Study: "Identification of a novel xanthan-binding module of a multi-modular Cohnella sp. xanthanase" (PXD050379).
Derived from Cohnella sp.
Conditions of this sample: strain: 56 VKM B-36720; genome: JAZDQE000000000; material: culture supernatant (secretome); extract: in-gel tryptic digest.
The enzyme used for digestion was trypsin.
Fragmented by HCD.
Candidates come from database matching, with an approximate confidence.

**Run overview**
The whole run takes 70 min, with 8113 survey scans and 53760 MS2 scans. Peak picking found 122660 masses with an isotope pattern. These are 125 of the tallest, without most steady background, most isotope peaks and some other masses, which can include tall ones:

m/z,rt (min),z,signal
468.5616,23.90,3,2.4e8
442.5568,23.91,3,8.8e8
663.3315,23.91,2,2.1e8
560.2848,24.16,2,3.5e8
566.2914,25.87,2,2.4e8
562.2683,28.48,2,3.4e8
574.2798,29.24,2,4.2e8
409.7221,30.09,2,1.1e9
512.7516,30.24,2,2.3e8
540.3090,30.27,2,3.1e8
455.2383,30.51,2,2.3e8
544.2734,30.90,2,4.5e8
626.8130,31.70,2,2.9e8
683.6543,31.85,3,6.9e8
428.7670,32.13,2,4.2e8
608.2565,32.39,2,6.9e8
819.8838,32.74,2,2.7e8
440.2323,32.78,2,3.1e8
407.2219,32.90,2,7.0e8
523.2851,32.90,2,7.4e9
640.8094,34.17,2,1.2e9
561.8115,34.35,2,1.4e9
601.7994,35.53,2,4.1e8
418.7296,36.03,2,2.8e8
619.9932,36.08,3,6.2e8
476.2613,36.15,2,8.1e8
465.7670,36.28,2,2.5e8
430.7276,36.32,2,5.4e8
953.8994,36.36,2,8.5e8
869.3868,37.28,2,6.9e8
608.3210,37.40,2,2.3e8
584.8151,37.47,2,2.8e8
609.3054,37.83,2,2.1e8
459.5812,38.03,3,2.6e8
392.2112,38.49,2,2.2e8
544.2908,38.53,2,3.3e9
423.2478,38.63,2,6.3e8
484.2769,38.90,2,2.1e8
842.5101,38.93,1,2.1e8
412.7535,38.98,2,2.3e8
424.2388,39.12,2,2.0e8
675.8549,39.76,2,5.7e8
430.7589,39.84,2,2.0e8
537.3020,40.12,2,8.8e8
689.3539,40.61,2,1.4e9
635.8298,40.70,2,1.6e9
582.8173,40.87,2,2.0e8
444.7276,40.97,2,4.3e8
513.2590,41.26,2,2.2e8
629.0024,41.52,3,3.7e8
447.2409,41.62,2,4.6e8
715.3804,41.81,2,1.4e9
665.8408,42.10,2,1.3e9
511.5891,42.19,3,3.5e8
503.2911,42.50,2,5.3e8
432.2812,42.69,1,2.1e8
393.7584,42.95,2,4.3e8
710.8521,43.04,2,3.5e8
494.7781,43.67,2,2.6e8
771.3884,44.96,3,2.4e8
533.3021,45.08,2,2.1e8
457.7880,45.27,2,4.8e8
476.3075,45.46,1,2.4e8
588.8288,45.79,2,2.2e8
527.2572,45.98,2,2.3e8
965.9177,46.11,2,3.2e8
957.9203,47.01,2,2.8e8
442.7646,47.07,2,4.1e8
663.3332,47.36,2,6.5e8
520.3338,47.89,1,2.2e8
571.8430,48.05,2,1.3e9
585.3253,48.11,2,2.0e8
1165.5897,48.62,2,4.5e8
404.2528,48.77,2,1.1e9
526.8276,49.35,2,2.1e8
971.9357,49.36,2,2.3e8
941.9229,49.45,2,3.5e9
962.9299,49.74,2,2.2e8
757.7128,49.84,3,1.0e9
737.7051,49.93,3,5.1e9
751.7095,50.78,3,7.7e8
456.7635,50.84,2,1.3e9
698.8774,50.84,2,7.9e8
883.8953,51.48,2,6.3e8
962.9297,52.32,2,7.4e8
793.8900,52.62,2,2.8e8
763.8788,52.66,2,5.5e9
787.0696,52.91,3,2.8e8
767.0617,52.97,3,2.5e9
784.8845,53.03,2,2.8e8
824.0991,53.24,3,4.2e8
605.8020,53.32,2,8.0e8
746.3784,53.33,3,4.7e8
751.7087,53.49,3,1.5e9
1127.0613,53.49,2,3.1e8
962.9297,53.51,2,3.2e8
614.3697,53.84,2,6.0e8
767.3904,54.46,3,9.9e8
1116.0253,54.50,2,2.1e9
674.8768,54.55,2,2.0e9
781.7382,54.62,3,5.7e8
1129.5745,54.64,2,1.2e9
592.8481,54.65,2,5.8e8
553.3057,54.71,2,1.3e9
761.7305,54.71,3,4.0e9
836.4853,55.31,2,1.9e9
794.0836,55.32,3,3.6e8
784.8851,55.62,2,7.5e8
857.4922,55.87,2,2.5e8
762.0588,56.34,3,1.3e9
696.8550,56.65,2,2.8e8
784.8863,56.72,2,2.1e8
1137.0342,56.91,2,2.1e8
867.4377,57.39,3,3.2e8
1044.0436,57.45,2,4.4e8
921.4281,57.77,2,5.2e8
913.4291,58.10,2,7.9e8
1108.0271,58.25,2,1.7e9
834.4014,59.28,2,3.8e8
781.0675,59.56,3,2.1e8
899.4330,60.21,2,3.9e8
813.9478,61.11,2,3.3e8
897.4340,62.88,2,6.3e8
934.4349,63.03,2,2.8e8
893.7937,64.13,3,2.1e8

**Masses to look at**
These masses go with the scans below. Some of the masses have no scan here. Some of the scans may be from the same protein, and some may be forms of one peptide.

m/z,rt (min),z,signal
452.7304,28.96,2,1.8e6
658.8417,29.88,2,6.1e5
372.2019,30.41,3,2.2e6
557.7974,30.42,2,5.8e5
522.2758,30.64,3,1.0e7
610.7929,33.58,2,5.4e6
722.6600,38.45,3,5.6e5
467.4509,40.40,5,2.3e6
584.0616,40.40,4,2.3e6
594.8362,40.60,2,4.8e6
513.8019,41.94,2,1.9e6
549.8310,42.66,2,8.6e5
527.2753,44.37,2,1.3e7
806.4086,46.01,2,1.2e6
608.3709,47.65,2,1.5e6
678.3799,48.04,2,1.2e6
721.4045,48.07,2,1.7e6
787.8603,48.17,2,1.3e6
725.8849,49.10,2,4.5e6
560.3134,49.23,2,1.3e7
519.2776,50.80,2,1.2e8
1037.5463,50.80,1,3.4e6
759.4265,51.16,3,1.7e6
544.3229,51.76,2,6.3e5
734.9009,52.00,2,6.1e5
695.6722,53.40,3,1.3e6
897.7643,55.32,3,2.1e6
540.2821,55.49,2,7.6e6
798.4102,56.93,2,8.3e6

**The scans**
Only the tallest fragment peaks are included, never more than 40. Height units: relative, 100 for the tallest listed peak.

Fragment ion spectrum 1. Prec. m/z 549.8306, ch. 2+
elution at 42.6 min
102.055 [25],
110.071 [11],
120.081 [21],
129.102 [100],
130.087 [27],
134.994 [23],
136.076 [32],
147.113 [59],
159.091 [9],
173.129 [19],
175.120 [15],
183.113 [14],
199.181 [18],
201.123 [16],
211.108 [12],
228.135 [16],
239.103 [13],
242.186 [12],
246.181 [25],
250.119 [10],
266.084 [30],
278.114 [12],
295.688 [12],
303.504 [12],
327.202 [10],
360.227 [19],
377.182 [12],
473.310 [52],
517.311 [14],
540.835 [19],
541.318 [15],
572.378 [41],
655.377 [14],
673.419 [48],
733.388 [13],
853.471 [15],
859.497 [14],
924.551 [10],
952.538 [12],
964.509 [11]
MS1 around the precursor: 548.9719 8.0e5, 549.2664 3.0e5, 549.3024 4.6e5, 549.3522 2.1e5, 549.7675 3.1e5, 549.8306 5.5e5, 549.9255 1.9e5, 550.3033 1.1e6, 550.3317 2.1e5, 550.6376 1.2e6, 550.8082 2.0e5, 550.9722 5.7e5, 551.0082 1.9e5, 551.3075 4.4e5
Interpretation: no peptide assigned

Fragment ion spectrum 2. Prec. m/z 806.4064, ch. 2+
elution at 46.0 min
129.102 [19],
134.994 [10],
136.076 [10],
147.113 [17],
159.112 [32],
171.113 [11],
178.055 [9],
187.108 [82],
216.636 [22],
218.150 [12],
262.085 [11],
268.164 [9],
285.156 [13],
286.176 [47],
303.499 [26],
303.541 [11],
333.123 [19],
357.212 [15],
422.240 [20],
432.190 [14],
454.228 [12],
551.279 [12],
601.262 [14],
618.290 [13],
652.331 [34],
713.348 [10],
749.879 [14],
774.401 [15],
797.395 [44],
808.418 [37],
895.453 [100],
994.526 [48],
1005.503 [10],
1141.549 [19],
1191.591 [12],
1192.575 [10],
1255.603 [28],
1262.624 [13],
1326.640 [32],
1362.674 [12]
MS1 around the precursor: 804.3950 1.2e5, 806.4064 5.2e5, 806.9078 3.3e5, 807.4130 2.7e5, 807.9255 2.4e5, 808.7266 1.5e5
Interpretation: SVVANM[Oxidation]VSGVTEGFAK (confidence 99%)
Fragment ions:
895.453,y9
187.108,b2
994.526,y10
286.176,b3
797.395,p-18^2+
808.418,y8
652.331,y6
159.112,a2
1326.640,y13
1255.603,y12
422.240,y4
333.123,internal ANM[Oxidation]
129.102,y1-18
1141.549,y11
147.113,y1
357.212,b4
432.190,internal VANM[Oxidation]
601.262,b6-17
618.290,b6
285.156,internal VAN
454.228,b5-17
218.150,y2
551.279,y5
171.113,internal VA
262.085,internal NM[Oxidation]
713.348,y14^2+
268.164,b3-18

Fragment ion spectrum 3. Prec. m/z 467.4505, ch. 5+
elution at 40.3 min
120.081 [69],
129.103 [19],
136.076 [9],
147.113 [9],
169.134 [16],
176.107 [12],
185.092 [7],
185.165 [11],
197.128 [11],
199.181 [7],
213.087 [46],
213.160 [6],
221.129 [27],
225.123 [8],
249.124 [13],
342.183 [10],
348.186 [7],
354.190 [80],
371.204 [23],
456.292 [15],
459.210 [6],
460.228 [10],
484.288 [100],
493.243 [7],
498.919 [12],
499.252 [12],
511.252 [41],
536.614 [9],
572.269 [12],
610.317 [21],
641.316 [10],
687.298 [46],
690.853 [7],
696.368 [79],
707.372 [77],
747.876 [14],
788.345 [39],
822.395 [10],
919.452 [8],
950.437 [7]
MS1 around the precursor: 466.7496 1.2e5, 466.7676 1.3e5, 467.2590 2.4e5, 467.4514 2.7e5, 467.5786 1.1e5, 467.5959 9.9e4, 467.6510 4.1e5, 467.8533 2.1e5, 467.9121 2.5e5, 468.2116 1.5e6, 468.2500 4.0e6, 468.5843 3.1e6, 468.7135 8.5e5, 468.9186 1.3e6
Interpretation: LVVEEGVINVERPSD[Methyl]NKEHR (confidence 15%); else LVVEEGVINVE[Methyl]RPSDNKEHR (confidence 10%); else LVVEEGVINVER[Methyl]PSDNKEHR (confidence 5%)
The site of the modification is ambiguous.
Fragment ions (best match):
747.876,y12^2+
499.252,y12^3+ M+1
498.919,y12^3+
185.165,a2
641.316,y10^2+
342.183,y5^2+
536.614,y13^3+
690.853,y11^2+
213.160,b2

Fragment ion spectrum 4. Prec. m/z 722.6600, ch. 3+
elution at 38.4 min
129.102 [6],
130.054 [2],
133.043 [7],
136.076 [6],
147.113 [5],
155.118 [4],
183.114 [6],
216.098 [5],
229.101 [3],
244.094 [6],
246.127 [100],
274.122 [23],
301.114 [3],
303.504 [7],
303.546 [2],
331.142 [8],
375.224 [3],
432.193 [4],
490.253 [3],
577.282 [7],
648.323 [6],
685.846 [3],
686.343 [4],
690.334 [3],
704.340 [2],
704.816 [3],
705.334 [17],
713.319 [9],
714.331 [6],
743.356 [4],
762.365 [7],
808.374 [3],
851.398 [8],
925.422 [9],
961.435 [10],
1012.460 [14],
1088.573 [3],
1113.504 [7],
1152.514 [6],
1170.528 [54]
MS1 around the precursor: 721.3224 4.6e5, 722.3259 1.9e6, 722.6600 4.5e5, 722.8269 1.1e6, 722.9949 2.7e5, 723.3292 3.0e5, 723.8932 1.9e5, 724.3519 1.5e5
Interpretation: NEGYSEDGRYAYTGQDAIR as its M+1 isotope (confidence 85%)
Fragment ions:
961.435,y17^2+
851.398,y15^2+
244.094,b2
648.323,y11-18^2+
136.076,Y immonium
216.098,a2
686.343,y12^2+ M+1
743.356,y13^2+
685.846,y12^2+
301.114,b3

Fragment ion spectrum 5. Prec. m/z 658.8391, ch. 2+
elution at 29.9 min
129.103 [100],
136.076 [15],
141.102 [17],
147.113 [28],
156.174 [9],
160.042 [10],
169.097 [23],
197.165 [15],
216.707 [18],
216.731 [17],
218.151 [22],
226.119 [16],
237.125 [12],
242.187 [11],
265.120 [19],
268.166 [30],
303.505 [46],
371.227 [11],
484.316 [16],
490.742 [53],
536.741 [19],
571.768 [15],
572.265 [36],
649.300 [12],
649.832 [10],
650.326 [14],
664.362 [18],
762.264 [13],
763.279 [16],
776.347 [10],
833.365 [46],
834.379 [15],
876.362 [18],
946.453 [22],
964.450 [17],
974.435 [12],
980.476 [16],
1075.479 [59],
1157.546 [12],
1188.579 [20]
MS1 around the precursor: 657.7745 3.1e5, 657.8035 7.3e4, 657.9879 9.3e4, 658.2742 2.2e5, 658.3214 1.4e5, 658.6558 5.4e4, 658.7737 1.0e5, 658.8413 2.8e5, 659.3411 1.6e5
Interpretation: KIEIGGEGGEEAK (confidence 99%)
Fragment ions:
129.103,y1-18
1075.479,y11
833.365,y9
572.265,y6-18
147.113,y1
218.151,y2
946.453,y10
1188.579,y12
484.316,b4
650.326,p-17^2+
242.187,b2
371.227,b3
649.832,p-18^2+
776.347,y8

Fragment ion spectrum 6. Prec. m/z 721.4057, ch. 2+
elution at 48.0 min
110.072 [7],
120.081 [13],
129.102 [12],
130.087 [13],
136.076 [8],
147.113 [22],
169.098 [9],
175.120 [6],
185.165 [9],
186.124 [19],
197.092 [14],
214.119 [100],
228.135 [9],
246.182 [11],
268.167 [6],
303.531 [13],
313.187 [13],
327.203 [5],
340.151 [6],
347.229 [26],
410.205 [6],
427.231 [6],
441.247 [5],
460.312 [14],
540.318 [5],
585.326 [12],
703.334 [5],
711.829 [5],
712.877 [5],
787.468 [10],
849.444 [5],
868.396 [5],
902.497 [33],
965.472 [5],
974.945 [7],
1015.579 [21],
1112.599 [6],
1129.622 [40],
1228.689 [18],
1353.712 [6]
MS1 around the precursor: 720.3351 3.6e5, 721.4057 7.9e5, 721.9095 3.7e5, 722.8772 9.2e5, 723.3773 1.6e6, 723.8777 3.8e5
Interpretation: VNVNLDNNVITVK (confidence 99%)
Fragment ions:
214.119,b2
1129.622,y10
902.497,y8
347.229,y3
147.113,y1
1015.579,y9
186.124,a2
1228.689,y11
460.312,y4
197.092,b2-17
313.187,b3
130.087,y1-17
129.102,y1-18
246.182,y2
787.468,y7
228.135,internal NL
1112.599,y10-17
410.205,b4-17
427.231,b4
327.203,internal VNL
540.318,b5
965.472,b9-17
441.247,internal NVNL

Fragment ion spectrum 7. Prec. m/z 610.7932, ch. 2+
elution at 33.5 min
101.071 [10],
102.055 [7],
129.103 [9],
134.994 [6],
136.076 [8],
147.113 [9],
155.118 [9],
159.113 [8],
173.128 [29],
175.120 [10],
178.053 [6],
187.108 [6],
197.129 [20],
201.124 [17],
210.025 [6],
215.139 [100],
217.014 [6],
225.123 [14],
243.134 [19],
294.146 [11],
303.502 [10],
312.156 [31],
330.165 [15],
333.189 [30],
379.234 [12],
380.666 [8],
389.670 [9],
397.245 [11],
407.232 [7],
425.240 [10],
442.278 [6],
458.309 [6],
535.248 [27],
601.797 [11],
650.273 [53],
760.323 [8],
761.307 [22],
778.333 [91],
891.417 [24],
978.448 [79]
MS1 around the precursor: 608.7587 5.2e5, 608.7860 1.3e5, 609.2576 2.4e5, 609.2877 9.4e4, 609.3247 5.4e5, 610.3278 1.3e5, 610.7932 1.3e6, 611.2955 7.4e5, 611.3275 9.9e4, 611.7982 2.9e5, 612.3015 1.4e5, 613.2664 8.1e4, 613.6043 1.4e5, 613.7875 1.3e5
Interpretation: EISIQDSDGTR (confidence 99%)
Fragment ions:
215.139,a2
778.333,y7
978.448,y9
650.273,y6
312.156,b3-18
333.189,y3
173.128,internal IS-28
535.248,y5
891.417,y8
761.307,y7-17
243.134,b2
201.124,internal IS
330.165,b3
225.123,b2-18
175.120,y1
425.240,b4-18
101.071,Q immonium
389.670,y7^2+
380.666,y7-18^2+
760.323,y7-18
102.055,a1

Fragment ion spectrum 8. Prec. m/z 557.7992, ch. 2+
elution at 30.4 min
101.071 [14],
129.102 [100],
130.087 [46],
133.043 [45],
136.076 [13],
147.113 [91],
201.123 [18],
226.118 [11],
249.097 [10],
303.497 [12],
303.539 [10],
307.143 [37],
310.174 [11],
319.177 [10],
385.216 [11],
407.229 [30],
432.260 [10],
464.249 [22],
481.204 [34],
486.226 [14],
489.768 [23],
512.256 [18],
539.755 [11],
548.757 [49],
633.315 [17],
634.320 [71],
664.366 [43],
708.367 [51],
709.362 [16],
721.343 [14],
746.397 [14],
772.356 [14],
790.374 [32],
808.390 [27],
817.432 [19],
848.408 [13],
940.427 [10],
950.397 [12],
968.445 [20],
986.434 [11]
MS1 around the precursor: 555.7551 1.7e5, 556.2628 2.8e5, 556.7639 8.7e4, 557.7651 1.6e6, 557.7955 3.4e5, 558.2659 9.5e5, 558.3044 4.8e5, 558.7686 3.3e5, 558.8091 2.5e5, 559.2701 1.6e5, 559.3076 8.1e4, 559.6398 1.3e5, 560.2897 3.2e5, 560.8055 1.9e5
Interpretation: EVRPPEPYK (confidence 85%)
Fragment ions:
129.102,y1-18
147.113,y1
708.367,b6
130.087,y1-17
407.229,y3
201.123,a2
633.315,y5
136.076,Y immonium
385.216,b3
310.174,y2

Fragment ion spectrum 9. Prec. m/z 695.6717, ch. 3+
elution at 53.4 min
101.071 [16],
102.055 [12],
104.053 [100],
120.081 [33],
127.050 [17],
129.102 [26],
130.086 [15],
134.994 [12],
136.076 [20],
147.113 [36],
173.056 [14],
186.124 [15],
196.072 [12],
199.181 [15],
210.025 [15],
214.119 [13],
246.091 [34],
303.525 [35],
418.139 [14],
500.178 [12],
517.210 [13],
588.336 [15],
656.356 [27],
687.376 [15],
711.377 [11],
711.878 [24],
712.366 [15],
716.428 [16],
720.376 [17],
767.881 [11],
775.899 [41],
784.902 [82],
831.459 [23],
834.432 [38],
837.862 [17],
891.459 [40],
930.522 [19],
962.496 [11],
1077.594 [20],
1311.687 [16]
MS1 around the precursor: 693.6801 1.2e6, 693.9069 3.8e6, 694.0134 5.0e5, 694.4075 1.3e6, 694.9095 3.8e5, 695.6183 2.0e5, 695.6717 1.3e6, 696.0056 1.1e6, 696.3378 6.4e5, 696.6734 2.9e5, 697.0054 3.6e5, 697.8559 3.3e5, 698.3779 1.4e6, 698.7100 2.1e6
Interpretation: GDMNVSQQ[Deamidated]FFVDKLEQAK (confidence 55%); else GDMNVSQ[Deamidated]QFFVDKLEQAK (confidence 40%)
The site of the modification is ambiguous.
Fragment ions (best match):
104.053,M immonium
784.902,y13^2+
775.899,y13-18^2+
891.459,y15^2+
834.432,y14^2+
147.113,y1
246.091,internal MN
120.081,F immonium
129.102,y1-18
831.459,y7
1077.594,y9
930.522,y8
101.071,Q immonium
716.428,y6
186.124,internal NV-28
588.336,y5
130.086,y1-17
418.139,b4
173.056,b2
517.210,b5
214.119,internal NV
500.178,b5-17
102.055,E immonium

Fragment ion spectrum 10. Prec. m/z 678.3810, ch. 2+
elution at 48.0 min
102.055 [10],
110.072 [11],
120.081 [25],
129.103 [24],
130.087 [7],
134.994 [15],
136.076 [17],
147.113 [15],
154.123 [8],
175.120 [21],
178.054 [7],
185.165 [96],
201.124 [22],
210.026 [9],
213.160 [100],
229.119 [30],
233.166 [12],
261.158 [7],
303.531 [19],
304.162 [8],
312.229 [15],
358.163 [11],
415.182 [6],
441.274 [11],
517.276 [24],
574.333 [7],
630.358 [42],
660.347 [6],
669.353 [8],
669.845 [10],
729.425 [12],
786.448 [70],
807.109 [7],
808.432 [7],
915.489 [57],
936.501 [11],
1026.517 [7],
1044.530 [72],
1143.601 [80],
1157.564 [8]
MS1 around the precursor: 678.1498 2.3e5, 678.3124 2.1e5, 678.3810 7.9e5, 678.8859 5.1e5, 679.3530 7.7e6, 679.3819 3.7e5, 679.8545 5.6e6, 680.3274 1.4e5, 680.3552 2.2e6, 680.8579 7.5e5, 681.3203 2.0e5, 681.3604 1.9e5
Interpretation: LVVEEGVINVER (confidence 99%)
Fragment ions:
213.160,b2
185.165,a2
1143.601,y10
1044.530,y9
786.448,y7
915.489,y8
630.358,y5
229.119,internal VE
517.276,y4
201.124,internal VE-28
175.120,y1
312.229,b3
729.425,y6
936.501,b9-17
358.163,internal VEE
441.274,b4
102.055,E immonium
304.162,y2
1026.517,y9-18
415.182,internal VEEG

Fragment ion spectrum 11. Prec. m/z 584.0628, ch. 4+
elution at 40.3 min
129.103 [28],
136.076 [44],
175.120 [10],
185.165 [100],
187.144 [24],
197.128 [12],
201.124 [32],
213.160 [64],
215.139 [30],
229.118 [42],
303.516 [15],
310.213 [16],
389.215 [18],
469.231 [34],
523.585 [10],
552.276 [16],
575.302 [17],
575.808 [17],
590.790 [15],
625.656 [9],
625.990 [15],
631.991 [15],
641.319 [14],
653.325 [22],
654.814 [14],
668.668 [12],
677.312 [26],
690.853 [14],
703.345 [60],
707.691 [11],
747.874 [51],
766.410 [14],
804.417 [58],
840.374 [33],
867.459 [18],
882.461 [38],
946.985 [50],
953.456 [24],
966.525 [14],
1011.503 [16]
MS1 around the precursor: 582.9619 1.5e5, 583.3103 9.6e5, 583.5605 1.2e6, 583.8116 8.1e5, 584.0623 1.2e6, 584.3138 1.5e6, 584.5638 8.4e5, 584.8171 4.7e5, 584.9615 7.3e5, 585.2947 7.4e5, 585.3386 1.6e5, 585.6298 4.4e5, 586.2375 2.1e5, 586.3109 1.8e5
Interpretation: LVVEEGVINVERPSD[Methyl]NKEHR (confidence 15%); else LVVEEGVINVE[Methyl]RPSDNKEHR (confidence 10%); else LVVEEGVINVERPSDNKE[Methyl]HR (confidence 5%); else LVVEEGVINVER[Methyl]PSDNKEHR (confidence 5%)
The site of the modification is ambiguous.
Fragment ions (best match):
185.165,a2
213.160,b2
804.417,y13^2+
747.874,y12^2+
946.985,y16^2+
882.461,y15^2+
1011.503,y17^2+
690.853,y11^2+
641.319,y10^2+
707.691,y18^3+
175.120,y1

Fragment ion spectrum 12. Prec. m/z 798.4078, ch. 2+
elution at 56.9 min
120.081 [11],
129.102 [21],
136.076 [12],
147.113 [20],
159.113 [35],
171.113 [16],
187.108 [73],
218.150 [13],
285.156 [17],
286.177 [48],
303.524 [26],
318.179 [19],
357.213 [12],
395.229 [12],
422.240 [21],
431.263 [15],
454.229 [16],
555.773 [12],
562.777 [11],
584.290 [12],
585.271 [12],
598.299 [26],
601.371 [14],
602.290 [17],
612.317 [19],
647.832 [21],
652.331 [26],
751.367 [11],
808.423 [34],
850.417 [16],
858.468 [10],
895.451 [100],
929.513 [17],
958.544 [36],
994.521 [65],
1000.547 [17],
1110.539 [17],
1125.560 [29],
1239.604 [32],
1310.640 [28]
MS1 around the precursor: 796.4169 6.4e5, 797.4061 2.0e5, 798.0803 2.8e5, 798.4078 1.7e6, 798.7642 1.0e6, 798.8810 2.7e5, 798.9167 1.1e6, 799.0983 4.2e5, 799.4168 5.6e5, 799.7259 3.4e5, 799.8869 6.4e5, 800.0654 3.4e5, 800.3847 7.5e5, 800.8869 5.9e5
Compared with scan 2, this peptide measures about 16.00 Da lighter. Recurring here: scan 2's b4, y1, y2, y4, y6, y8, y9 and y10. Moved by the same mass: scan 2's y11 to 1125.560, y12 to 1239.604, y13 to 1310.640.
Interpretation: SVVANMVSGVTEGFAK (confidence 99%)
Fragment ions:
895.451,y9
187.108,b2
994.521,y10
286.177,b3
159.113,a2
808.423,y8
1239.604,y12
1125.560,y11
1310.640,y13
652.331,y6
422.240,y4
129.102,y1-18
147.113,y1
285.156,internal VAN
454.229,b5-17
171.113,internal VA
218.150,y2
357.213,b4
585.271,b6-17
584.290,b6-18
120.081,F immonium

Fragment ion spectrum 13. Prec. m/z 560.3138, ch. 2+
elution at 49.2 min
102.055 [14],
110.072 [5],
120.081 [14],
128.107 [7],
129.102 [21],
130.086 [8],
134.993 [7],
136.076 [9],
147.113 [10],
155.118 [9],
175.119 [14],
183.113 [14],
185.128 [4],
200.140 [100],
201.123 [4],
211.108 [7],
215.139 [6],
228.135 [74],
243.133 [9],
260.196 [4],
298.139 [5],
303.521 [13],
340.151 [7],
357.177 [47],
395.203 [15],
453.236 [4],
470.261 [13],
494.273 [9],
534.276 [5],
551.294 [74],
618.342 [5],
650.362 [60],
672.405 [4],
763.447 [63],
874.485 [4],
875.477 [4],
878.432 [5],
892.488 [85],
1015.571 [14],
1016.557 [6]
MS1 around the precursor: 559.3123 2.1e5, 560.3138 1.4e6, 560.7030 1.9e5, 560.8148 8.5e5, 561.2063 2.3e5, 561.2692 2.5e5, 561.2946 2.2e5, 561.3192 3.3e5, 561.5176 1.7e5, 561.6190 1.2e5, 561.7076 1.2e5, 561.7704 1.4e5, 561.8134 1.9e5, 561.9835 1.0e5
Interpretation: NLELVGVGYR (confidence 99%)
Fragment ions:
200.140,a2
892.488,y8
228.135,b2
551.294,y5
763.447,y7
650.362,y6
357.177,b3
395.203,y3
102.055,E immonium
175.119,y1
470.261,b4
136.076,Y immonium
243.133,internal LE
494.273,y4
340.151,b3-17
211.108,b2-17
215.139,internal LE-28
874.485,y8-18
453.236,b4-17

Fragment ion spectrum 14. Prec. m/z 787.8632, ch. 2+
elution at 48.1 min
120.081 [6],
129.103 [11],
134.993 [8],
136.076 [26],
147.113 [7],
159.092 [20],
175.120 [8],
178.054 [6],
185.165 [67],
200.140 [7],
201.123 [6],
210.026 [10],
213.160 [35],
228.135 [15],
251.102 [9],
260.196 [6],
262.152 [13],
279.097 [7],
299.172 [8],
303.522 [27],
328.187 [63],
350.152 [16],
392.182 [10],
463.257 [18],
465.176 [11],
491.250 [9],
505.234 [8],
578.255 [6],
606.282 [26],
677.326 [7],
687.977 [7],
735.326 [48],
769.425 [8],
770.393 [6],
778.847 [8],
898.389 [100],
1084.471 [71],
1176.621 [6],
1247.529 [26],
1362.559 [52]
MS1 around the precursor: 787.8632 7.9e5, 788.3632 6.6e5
Interpretation: VLDYWYETNESR (confidence 99%)
Fragment ions:
898.389,y7
1084.471,y8
185.165,a2
328.187,b3
1362.559,y10
735.326,y6
213.160,b2
1247.529,y9
606.282,y5
136.076,Y immonium
159.092,W immonium
463.257,a4
350.152,internal YW
262.152,y2
465.176,internal DYW
392.182,internal LDY
251.102,internal DY-28
491.250,b4
175.120,y1
778.847,p-18^2+
505.234,y4
677.326,b5
279.097,internal DY

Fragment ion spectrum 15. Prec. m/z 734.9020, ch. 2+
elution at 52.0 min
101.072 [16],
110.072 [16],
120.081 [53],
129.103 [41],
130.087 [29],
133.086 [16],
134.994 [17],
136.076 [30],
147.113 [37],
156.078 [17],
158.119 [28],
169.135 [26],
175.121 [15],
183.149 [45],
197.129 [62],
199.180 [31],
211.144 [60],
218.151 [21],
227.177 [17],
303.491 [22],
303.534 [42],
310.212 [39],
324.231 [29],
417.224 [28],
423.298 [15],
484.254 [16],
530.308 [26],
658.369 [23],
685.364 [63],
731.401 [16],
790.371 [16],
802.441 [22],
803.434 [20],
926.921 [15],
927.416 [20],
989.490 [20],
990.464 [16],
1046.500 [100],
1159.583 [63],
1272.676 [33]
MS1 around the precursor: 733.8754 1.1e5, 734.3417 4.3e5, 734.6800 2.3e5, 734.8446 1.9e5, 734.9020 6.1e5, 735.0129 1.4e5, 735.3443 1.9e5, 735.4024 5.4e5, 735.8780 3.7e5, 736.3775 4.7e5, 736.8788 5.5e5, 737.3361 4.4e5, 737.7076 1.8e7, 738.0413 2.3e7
Interpretation: VPLLGADDEVELAK (confidence 99%)
Fragment ions:
1046.500,y10
1159.583,y11
685.364,y13^2+
197.129,b2
211.144,internal PL
183.149,internal PL-28
129.103,y1-18
310.212,b3
147.113,y1
1272.676,y12
199.180,internal LL-28
130.087,y1-17
324.231,internal PLL
169.135,a2
218.151,y2
227.177,internal LL
423.298,b4

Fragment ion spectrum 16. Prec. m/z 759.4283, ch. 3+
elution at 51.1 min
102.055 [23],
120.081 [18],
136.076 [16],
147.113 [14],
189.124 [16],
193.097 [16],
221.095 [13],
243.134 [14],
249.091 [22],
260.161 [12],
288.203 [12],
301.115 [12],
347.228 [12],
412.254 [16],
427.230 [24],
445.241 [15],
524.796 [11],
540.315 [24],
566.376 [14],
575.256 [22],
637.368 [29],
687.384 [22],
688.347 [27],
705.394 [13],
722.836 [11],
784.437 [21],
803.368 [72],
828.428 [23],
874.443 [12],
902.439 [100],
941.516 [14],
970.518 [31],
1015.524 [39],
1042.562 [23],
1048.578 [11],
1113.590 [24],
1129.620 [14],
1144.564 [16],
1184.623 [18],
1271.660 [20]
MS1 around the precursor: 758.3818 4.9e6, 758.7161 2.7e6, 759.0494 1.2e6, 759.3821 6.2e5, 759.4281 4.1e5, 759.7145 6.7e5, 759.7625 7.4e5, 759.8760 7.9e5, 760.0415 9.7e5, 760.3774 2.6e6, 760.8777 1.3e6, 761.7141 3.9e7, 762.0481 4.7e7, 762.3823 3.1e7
Compared with scan 6, the neutral mass is about 834.47 Da heavier. Recurring here: scan 6's y1, y3 and y10. Moved by the same mass: scan 6's b2 to 1048.578 (b10 here).
Interpretation: KPIQVPN[Deamidated]GVNVNLDNNVITVK (confidence 50%); else KPIQVPNGVN[Deamidated]VNLDNNVITVK (confidence 10%)
The site of the modification is ambiguous.
Fragment ions (best match):
147.113,y1
1129.620,y10
566.376,b5
347.228,y3
524.796,b10^2+
1048.578,b10

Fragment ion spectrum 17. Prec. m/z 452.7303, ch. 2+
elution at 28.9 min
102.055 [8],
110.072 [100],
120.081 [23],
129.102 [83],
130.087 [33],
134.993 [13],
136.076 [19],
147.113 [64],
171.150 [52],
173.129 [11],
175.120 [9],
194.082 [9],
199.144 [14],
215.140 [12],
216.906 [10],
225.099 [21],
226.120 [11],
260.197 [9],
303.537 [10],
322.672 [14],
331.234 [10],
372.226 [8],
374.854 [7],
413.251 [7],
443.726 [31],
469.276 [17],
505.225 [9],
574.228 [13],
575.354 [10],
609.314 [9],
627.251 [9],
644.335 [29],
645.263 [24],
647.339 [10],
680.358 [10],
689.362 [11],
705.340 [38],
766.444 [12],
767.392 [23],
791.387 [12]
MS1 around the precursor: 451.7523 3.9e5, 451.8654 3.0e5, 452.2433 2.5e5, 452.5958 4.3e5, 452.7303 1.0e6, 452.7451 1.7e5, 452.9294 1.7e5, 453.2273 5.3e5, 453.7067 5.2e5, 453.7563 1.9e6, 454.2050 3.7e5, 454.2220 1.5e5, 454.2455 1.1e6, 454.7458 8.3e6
Interpretation: HSAYDALK (confidence 99%)
Fragment ions:
110.072,H immonium
129.102,y1-18
147.113,y1
130.087,y1-17
443.726,p-18^2+
645.263,b6
767.392,y7
225.099,b2
136.076,Y immonium
574.228,b5
680.358,y6
331.234,y3
260.197,y2
609.314,y5
627.251,b6-18

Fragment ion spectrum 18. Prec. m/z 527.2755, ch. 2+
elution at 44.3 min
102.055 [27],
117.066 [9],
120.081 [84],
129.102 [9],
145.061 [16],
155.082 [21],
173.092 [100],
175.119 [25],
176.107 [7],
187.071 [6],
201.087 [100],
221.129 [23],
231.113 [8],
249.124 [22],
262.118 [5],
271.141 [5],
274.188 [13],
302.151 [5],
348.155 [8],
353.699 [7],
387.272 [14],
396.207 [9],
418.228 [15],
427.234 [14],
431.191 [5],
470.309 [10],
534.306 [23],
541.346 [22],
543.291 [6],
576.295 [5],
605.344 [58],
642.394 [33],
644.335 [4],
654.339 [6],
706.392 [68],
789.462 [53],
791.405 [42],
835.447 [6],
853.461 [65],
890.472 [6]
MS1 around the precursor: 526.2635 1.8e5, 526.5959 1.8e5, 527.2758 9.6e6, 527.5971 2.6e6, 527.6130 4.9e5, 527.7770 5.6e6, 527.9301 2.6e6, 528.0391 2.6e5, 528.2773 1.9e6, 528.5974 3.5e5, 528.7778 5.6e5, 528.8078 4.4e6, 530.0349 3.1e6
Interpretation: AEFTAM[Oxidation]LVR (confidence 99%)
Fragment ions:
173.092,a2
201.087,b2
120.081,F immonium
706.392,y6
853.461,y7
605.344,y5
789.462,y7-64
642.394,y6-64
102.055,E immonium
175.119,y1
534.306,y4
221.129,internal FT-28
249.124,internal FT
541.346,y5-64
418.228,y7-18^2+
387.272,y3
427.234,y7^2+
274.188,y2
470.309,y4-64
348.155,b3
231.113,internal FT-18
353.699,y6^2+
835.447,y7-18
431.191,b4-18

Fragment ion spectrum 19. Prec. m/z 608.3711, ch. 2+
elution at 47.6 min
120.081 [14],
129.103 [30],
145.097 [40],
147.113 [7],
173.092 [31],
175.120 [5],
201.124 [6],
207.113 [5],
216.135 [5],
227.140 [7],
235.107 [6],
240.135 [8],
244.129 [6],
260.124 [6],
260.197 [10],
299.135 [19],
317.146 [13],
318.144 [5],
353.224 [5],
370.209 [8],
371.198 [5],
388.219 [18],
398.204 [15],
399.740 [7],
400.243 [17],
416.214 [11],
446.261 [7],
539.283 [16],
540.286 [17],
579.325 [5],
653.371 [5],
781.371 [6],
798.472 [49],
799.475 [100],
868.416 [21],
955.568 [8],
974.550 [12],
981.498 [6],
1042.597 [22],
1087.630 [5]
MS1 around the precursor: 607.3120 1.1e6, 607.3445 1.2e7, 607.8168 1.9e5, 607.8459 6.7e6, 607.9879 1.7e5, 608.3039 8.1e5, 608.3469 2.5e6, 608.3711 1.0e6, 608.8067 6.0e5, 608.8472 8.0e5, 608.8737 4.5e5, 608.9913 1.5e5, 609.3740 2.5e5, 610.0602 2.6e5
Interpretation: KIDLTLTIGNK (confidence 90%)
Fragment ions:
129.103,y1-18
974.550,y9
955.568,b9
147.113,y1
244.129,y2-17
1087.630,y10

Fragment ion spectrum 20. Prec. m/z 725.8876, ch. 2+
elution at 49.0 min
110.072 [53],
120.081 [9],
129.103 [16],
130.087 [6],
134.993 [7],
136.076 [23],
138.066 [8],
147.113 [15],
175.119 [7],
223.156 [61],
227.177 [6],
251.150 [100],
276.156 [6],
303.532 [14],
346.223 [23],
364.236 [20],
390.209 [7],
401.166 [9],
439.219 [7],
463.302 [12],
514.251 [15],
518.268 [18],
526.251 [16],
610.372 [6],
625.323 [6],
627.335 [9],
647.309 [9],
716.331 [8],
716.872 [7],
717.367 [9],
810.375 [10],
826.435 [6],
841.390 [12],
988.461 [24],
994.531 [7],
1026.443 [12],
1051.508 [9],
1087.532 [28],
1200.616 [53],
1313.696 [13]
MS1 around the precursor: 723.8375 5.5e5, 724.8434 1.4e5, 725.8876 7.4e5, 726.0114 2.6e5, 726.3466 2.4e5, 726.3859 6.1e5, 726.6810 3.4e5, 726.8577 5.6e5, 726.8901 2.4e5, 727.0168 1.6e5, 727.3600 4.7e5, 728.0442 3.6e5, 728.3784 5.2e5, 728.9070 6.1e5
Interpretation: HLLVFSEVSYEK (confidence 99%)
Fragment ions:
251.150,b2
223.156,a2
110.072,H immonium
1200.616,y10
1087.532,y9
988.461,y8
346.223,b3-18
136.076,Y immonium
364.236,b3
526.251,y4
129.103,y1-18
147.113,y1
1313.696,y11
463.302,b4
841.390,y7
717.367,p-17^2+
120.081,F immonium
716.872,p-18^2+
994.531,b9-18
439.219,y3
227.177,internal LL
826.435,b7
610.372,b5
130.087,y1-17
276.156,y2
625.323,y5
Another precursor seems to contribute: ELHIEDSLNVTDYEGAGASR [z=3] - y1 175.119, y4 390.209, y6 518.268, y7 647.309, y8 810.375, y10 1026.443, b9 1051.508

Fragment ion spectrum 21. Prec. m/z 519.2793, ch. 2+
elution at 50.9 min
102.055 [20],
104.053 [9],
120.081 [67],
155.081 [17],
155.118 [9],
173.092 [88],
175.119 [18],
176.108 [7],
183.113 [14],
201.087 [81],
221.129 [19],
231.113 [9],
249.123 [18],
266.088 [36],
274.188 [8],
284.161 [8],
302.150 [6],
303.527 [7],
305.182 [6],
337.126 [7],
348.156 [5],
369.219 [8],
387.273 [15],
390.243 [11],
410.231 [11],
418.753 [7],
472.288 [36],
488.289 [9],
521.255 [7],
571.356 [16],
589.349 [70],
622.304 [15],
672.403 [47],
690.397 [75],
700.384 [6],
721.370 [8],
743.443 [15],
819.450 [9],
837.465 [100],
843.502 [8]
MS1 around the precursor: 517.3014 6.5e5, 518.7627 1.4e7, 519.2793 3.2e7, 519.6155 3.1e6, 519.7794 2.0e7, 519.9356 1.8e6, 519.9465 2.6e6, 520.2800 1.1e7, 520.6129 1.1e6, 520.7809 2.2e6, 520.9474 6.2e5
Against scan 18, this peptide measures about 15.99 Da lighter. Shared peaks include that scan's b2, b3, y1, y2 and y3. Moved by the same mass: scan 18's y5 to 589.349, y6 to 690.397, y7 to 837.465.
Interpretation: AEFTAMLVR (confidence 99%)
Fragment ions:
837.465,y7
173.092,a2
201.087,b2
690.397,y6
589.349,y5
120.081,F immonium
102.055,E immonium
221.129,internal FT-28
175.119,y1
249.123,internal FT
387.273,y3
410.231,y7-18^2+
104.053,M immonium
819.450,y7-18
231.113,internal FT-18
274.188,y2
348.156,b3

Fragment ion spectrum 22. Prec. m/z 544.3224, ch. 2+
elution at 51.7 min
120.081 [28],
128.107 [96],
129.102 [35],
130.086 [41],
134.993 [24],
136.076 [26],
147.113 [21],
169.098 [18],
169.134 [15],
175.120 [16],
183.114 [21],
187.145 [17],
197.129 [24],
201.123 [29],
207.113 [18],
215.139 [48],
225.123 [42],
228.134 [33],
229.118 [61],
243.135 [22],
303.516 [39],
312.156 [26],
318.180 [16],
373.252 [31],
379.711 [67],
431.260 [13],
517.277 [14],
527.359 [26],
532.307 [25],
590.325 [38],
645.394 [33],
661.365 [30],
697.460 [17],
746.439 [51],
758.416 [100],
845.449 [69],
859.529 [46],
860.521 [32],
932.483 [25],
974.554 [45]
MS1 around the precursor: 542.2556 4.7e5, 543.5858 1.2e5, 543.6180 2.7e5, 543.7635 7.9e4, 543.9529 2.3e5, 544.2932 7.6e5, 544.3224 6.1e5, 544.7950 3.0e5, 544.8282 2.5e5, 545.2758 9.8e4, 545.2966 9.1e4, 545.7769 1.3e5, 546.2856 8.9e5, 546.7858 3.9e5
Interpretation: IDLTLTIGNK (confidence 99%)
Fragment ions:
229.118,b2
746.439,y7
859.529,y8
974.554,y9
130.086,y1-17
129.102,y1-18
645.394,y6
201.123,a2
532.307,y5
147.113,y1
318.180,y3
431.260,y4

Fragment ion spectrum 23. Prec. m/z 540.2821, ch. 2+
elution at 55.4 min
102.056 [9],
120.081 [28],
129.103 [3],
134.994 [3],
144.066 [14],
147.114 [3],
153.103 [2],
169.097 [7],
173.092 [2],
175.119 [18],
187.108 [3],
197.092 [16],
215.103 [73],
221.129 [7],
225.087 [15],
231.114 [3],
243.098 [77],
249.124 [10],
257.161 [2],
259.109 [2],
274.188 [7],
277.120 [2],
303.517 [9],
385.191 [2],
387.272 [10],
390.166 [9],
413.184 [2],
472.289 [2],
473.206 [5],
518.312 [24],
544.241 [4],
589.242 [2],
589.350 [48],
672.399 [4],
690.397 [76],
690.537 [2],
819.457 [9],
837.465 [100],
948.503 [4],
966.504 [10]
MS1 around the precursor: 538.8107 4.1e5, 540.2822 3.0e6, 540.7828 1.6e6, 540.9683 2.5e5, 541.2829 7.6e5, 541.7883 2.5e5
Relative to scan 21, the neutral mass is about 42.01 Da heavier. Recurring here: scan 21's y1, y2, y3, y5, y6 and y7. Moved by the same mass: scan 21's b2 to 243.098, b3 to 390.166.
Interpretation: [Acetyl]-AEFTAMLVR (confidence 85%)
Fragment ions:
837.465,y7
243.098,b2
690.397,y6
215.103,a2
589.350,y5
120.081,F immonium
518.312,y4
175.119,y1
225.087,b2-18
387.272,y3
249.124,internal FT
966.504,y8
819.457,y7-18
102.056,E immonium
390.166,b3
274.188,y2
221.129,internal FT-28
473.206,b4-18
948.503,y8-18
544.241,b5-18
231.114,internal FT-18
257.161,y2-17
277.120,internal EF
259.109,internal EF-18
173.092,internal TA

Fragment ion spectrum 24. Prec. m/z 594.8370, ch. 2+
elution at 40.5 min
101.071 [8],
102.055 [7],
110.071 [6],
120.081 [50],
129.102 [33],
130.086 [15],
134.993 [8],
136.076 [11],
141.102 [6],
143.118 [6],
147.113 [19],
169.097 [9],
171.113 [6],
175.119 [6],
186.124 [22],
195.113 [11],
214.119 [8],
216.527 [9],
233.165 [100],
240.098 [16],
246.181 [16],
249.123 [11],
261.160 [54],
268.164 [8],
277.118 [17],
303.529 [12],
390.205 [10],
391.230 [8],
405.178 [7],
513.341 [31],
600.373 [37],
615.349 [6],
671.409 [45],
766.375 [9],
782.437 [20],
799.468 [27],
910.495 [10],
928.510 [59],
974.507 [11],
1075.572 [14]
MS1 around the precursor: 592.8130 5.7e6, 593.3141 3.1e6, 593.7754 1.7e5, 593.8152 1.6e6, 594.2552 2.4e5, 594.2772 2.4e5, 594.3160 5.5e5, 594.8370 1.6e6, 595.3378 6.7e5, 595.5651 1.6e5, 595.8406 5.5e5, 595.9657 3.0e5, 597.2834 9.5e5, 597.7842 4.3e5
Interpretation: IFEQASPAVVK (confidence 99%)
Fragment ions:
233.165,a2
928.510,y9
261.160,b2
120.081,F immonium
671.409,y7
600.373,y6
129.102,y1-18
513.341,y5
799.468,y8
782.437,y8-17
147.113,y1
277.118,internal FE
246.181,y2
130.086,y1-17
1075.572,y10
249.123,internal FE-28
910.495,y9-18
390.205,b3
169.097,internal PA
268.164,internal PAV
101.071,Q immonium
391.230,y8-18^2+
405.178,internal FEQ
102.055,E immonium
141.102,internal PA-28
143.118,internal AV-28
171.113,internal AV

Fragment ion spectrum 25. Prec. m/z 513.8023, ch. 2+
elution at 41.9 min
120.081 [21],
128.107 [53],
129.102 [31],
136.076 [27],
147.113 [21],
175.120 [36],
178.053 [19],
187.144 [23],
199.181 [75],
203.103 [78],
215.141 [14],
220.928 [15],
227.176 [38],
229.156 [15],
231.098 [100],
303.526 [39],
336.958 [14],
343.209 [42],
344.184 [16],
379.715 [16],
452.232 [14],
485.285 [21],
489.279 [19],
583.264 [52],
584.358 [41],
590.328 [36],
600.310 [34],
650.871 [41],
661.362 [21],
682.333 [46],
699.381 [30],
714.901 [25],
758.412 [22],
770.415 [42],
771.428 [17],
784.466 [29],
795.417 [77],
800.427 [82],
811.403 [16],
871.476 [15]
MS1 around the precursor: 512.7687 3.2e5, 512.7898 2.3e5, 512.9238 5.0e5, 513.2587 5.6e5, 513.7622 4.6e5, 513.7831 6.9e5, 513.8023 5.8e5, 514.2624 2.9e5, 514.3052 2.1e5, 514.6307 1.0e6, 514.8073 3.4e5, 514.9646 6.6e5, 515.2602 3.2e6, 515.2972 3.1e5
Interpretation: LLTDAGIPAR (confidence 90%)
Fragment ions:
800.427,y8
199.181,a2
343.209,y3
584.358,y6
227.176,b2
175.120,y1
699.381,y7
Another precursor seems to contribute: TELVMNYR [z=2] - b2 231.098, b3 344.184, y4 583.264, y5 682.333, y6 795.417

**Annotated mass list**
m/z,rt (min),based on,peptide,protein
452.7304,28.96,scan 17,HSAYDALK,Transglutaminase domain-containing protein (A0ABT6TB90)
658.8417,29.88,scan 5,KIEIGGEGGEEAK,rpoD
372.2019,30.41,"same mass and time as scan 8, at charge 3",EVRPPEPYK,rplF
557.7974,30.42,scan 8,EVRPPEPYK,rplF
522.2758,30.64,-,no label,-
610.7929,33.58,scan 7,EISIQDSDGTR,Trypsin-like peptidase domain-containing protein (A0ABT6TEB9)
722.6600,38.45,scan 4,NEGYSEDGRYAYTGQDAIR as its M+1 isotope,YpuI family protein (A0ABT6TIF1)
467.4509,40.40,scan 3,LVVEEGVINVERPSD[Methyl]NKEHR (only a guess),"rplF, if the peptide is right"
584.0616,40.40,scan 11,LVVEEGVINVERPSD[Methyl]NKEHR (only a guess),"rplF, if the peptide is right"
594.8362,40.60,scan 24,IFEQASPAVVK,Trypsin-like peptidase domain-containing protein (A0ABT6TEB9)
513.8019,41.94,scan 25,LLTDAGIPAR,Transglutaminase domain-containing protein (A0ABT6TB90)
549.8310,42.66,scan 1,no label,-
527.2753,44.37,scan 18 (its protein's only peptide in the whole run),AEFTAM[Oxidation]LVR,S-layer family protein (A0A3D9I0V4) (rests on one peptide)
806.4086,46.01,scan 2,SVVANM[Oxidation]VSGVTEGFAK,rplF
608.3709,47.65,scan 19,KIDLTLTIGNK,Trypsin-like peptidase domain-containing protein (A0ABT6TEB9)
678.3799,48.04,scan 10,LVVEEGVINVER,rplF
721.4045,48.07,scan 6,VNVNLDNNVITVK,rplF
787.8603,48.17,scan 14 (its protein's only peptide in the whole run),VLDYWYETNESR,Uncharacterized protein (A0ABT6TDW8) (rests on one peptide)
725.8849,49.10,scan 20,HLLVFSEVSYEK,YpuI family protein (A0ABT6TIF1)
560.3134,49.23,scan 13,NLELVGVGYR,rplF
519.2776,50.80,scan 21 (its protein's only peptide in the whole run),AEFTAMLVR,S-layer family protein (A0A3D9I0V4) (rests on one peptide)
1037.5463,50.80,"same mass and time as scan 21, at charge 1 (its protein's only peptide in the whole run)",AEFTAMLVR,S-layer family protein (A0A3D9I0V4) (rests on one peptide)
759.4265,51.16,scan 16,KPIQVPN[Deamidated]GVNVNLDNNVITVK (uncertain),"rplF, if the peptide is right"
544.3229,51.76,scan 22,IDLTLTIGNK,Trypsin-like peptidase domain-containing protein (A0ABT6TEB9)
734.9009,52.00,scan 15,VPLLGADDEVELAK,rpoD
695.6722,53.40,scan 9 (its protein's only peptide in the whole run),GDMNVSQQ[Deamidated]FFVDKLEQAK (site uncertain),Uncharacterized protein (A0ABT6TDW8) (rests on one peptide)
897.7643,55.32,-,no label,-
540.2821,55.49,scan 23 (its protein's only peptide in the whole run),[Acetyl]-AEFTAMLVR,S-layer family protein (A0A3D9I0V4) (rests on one peptide)
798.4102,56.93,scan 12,SVVANMVSGVTEGFAK,rplF

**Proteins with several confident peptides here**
- Scans 2, 6, 8, 10, 12 and 13: 5 peptides of Large ribosomal subunit protein uL6 (rplF, A0ABT6TAR1, Cohnella hashimotonis). These scans cover residues 15-27, 43-54, 70-95 and 150-158 of its 180 residues. Scans 3, 11 and 16 may belong here too.
- Scans 4 and 20: 2 peptides of YpuI family protein (KB449_16555, A0ABT6TIF1, Cohnella hashimotonis). These scans cover residues 55-66 and 101-119 of its 162 residues.
- Scans 5 and 15: 2 peptides of RNA polymerase sigma factor SigA (rpoD, A0ABT6TIR4, Cohnella hashimotonis). These scans cover residues 116-142 of its 378 residues.
- Scans 7, 19, 22 and 24: 4 peptides of Trypsin-like peptidase domain-containing protein (KB449_06865, A0ABT6TEB9, Cohnella hashimotonis). These scans cover residues 207-217, 379-389 and 543-553 of its 570 residues.
- Scans 9 and 14: 2 peptides of Uncharacterized protein (KB449_08275, A0ABT6TDW8, Cohnella hashimotonis). These scans cover residues 2-19 and 93-104 of its 108 residues.
- Scans 17 and 25: 2 peptides of Transglutaminase domain-containing protein (KB449_03985, A0ABT6TB90, Cohnella hashimotonis). These scans cover residues 165-172 and 188-197 of its 373 residues.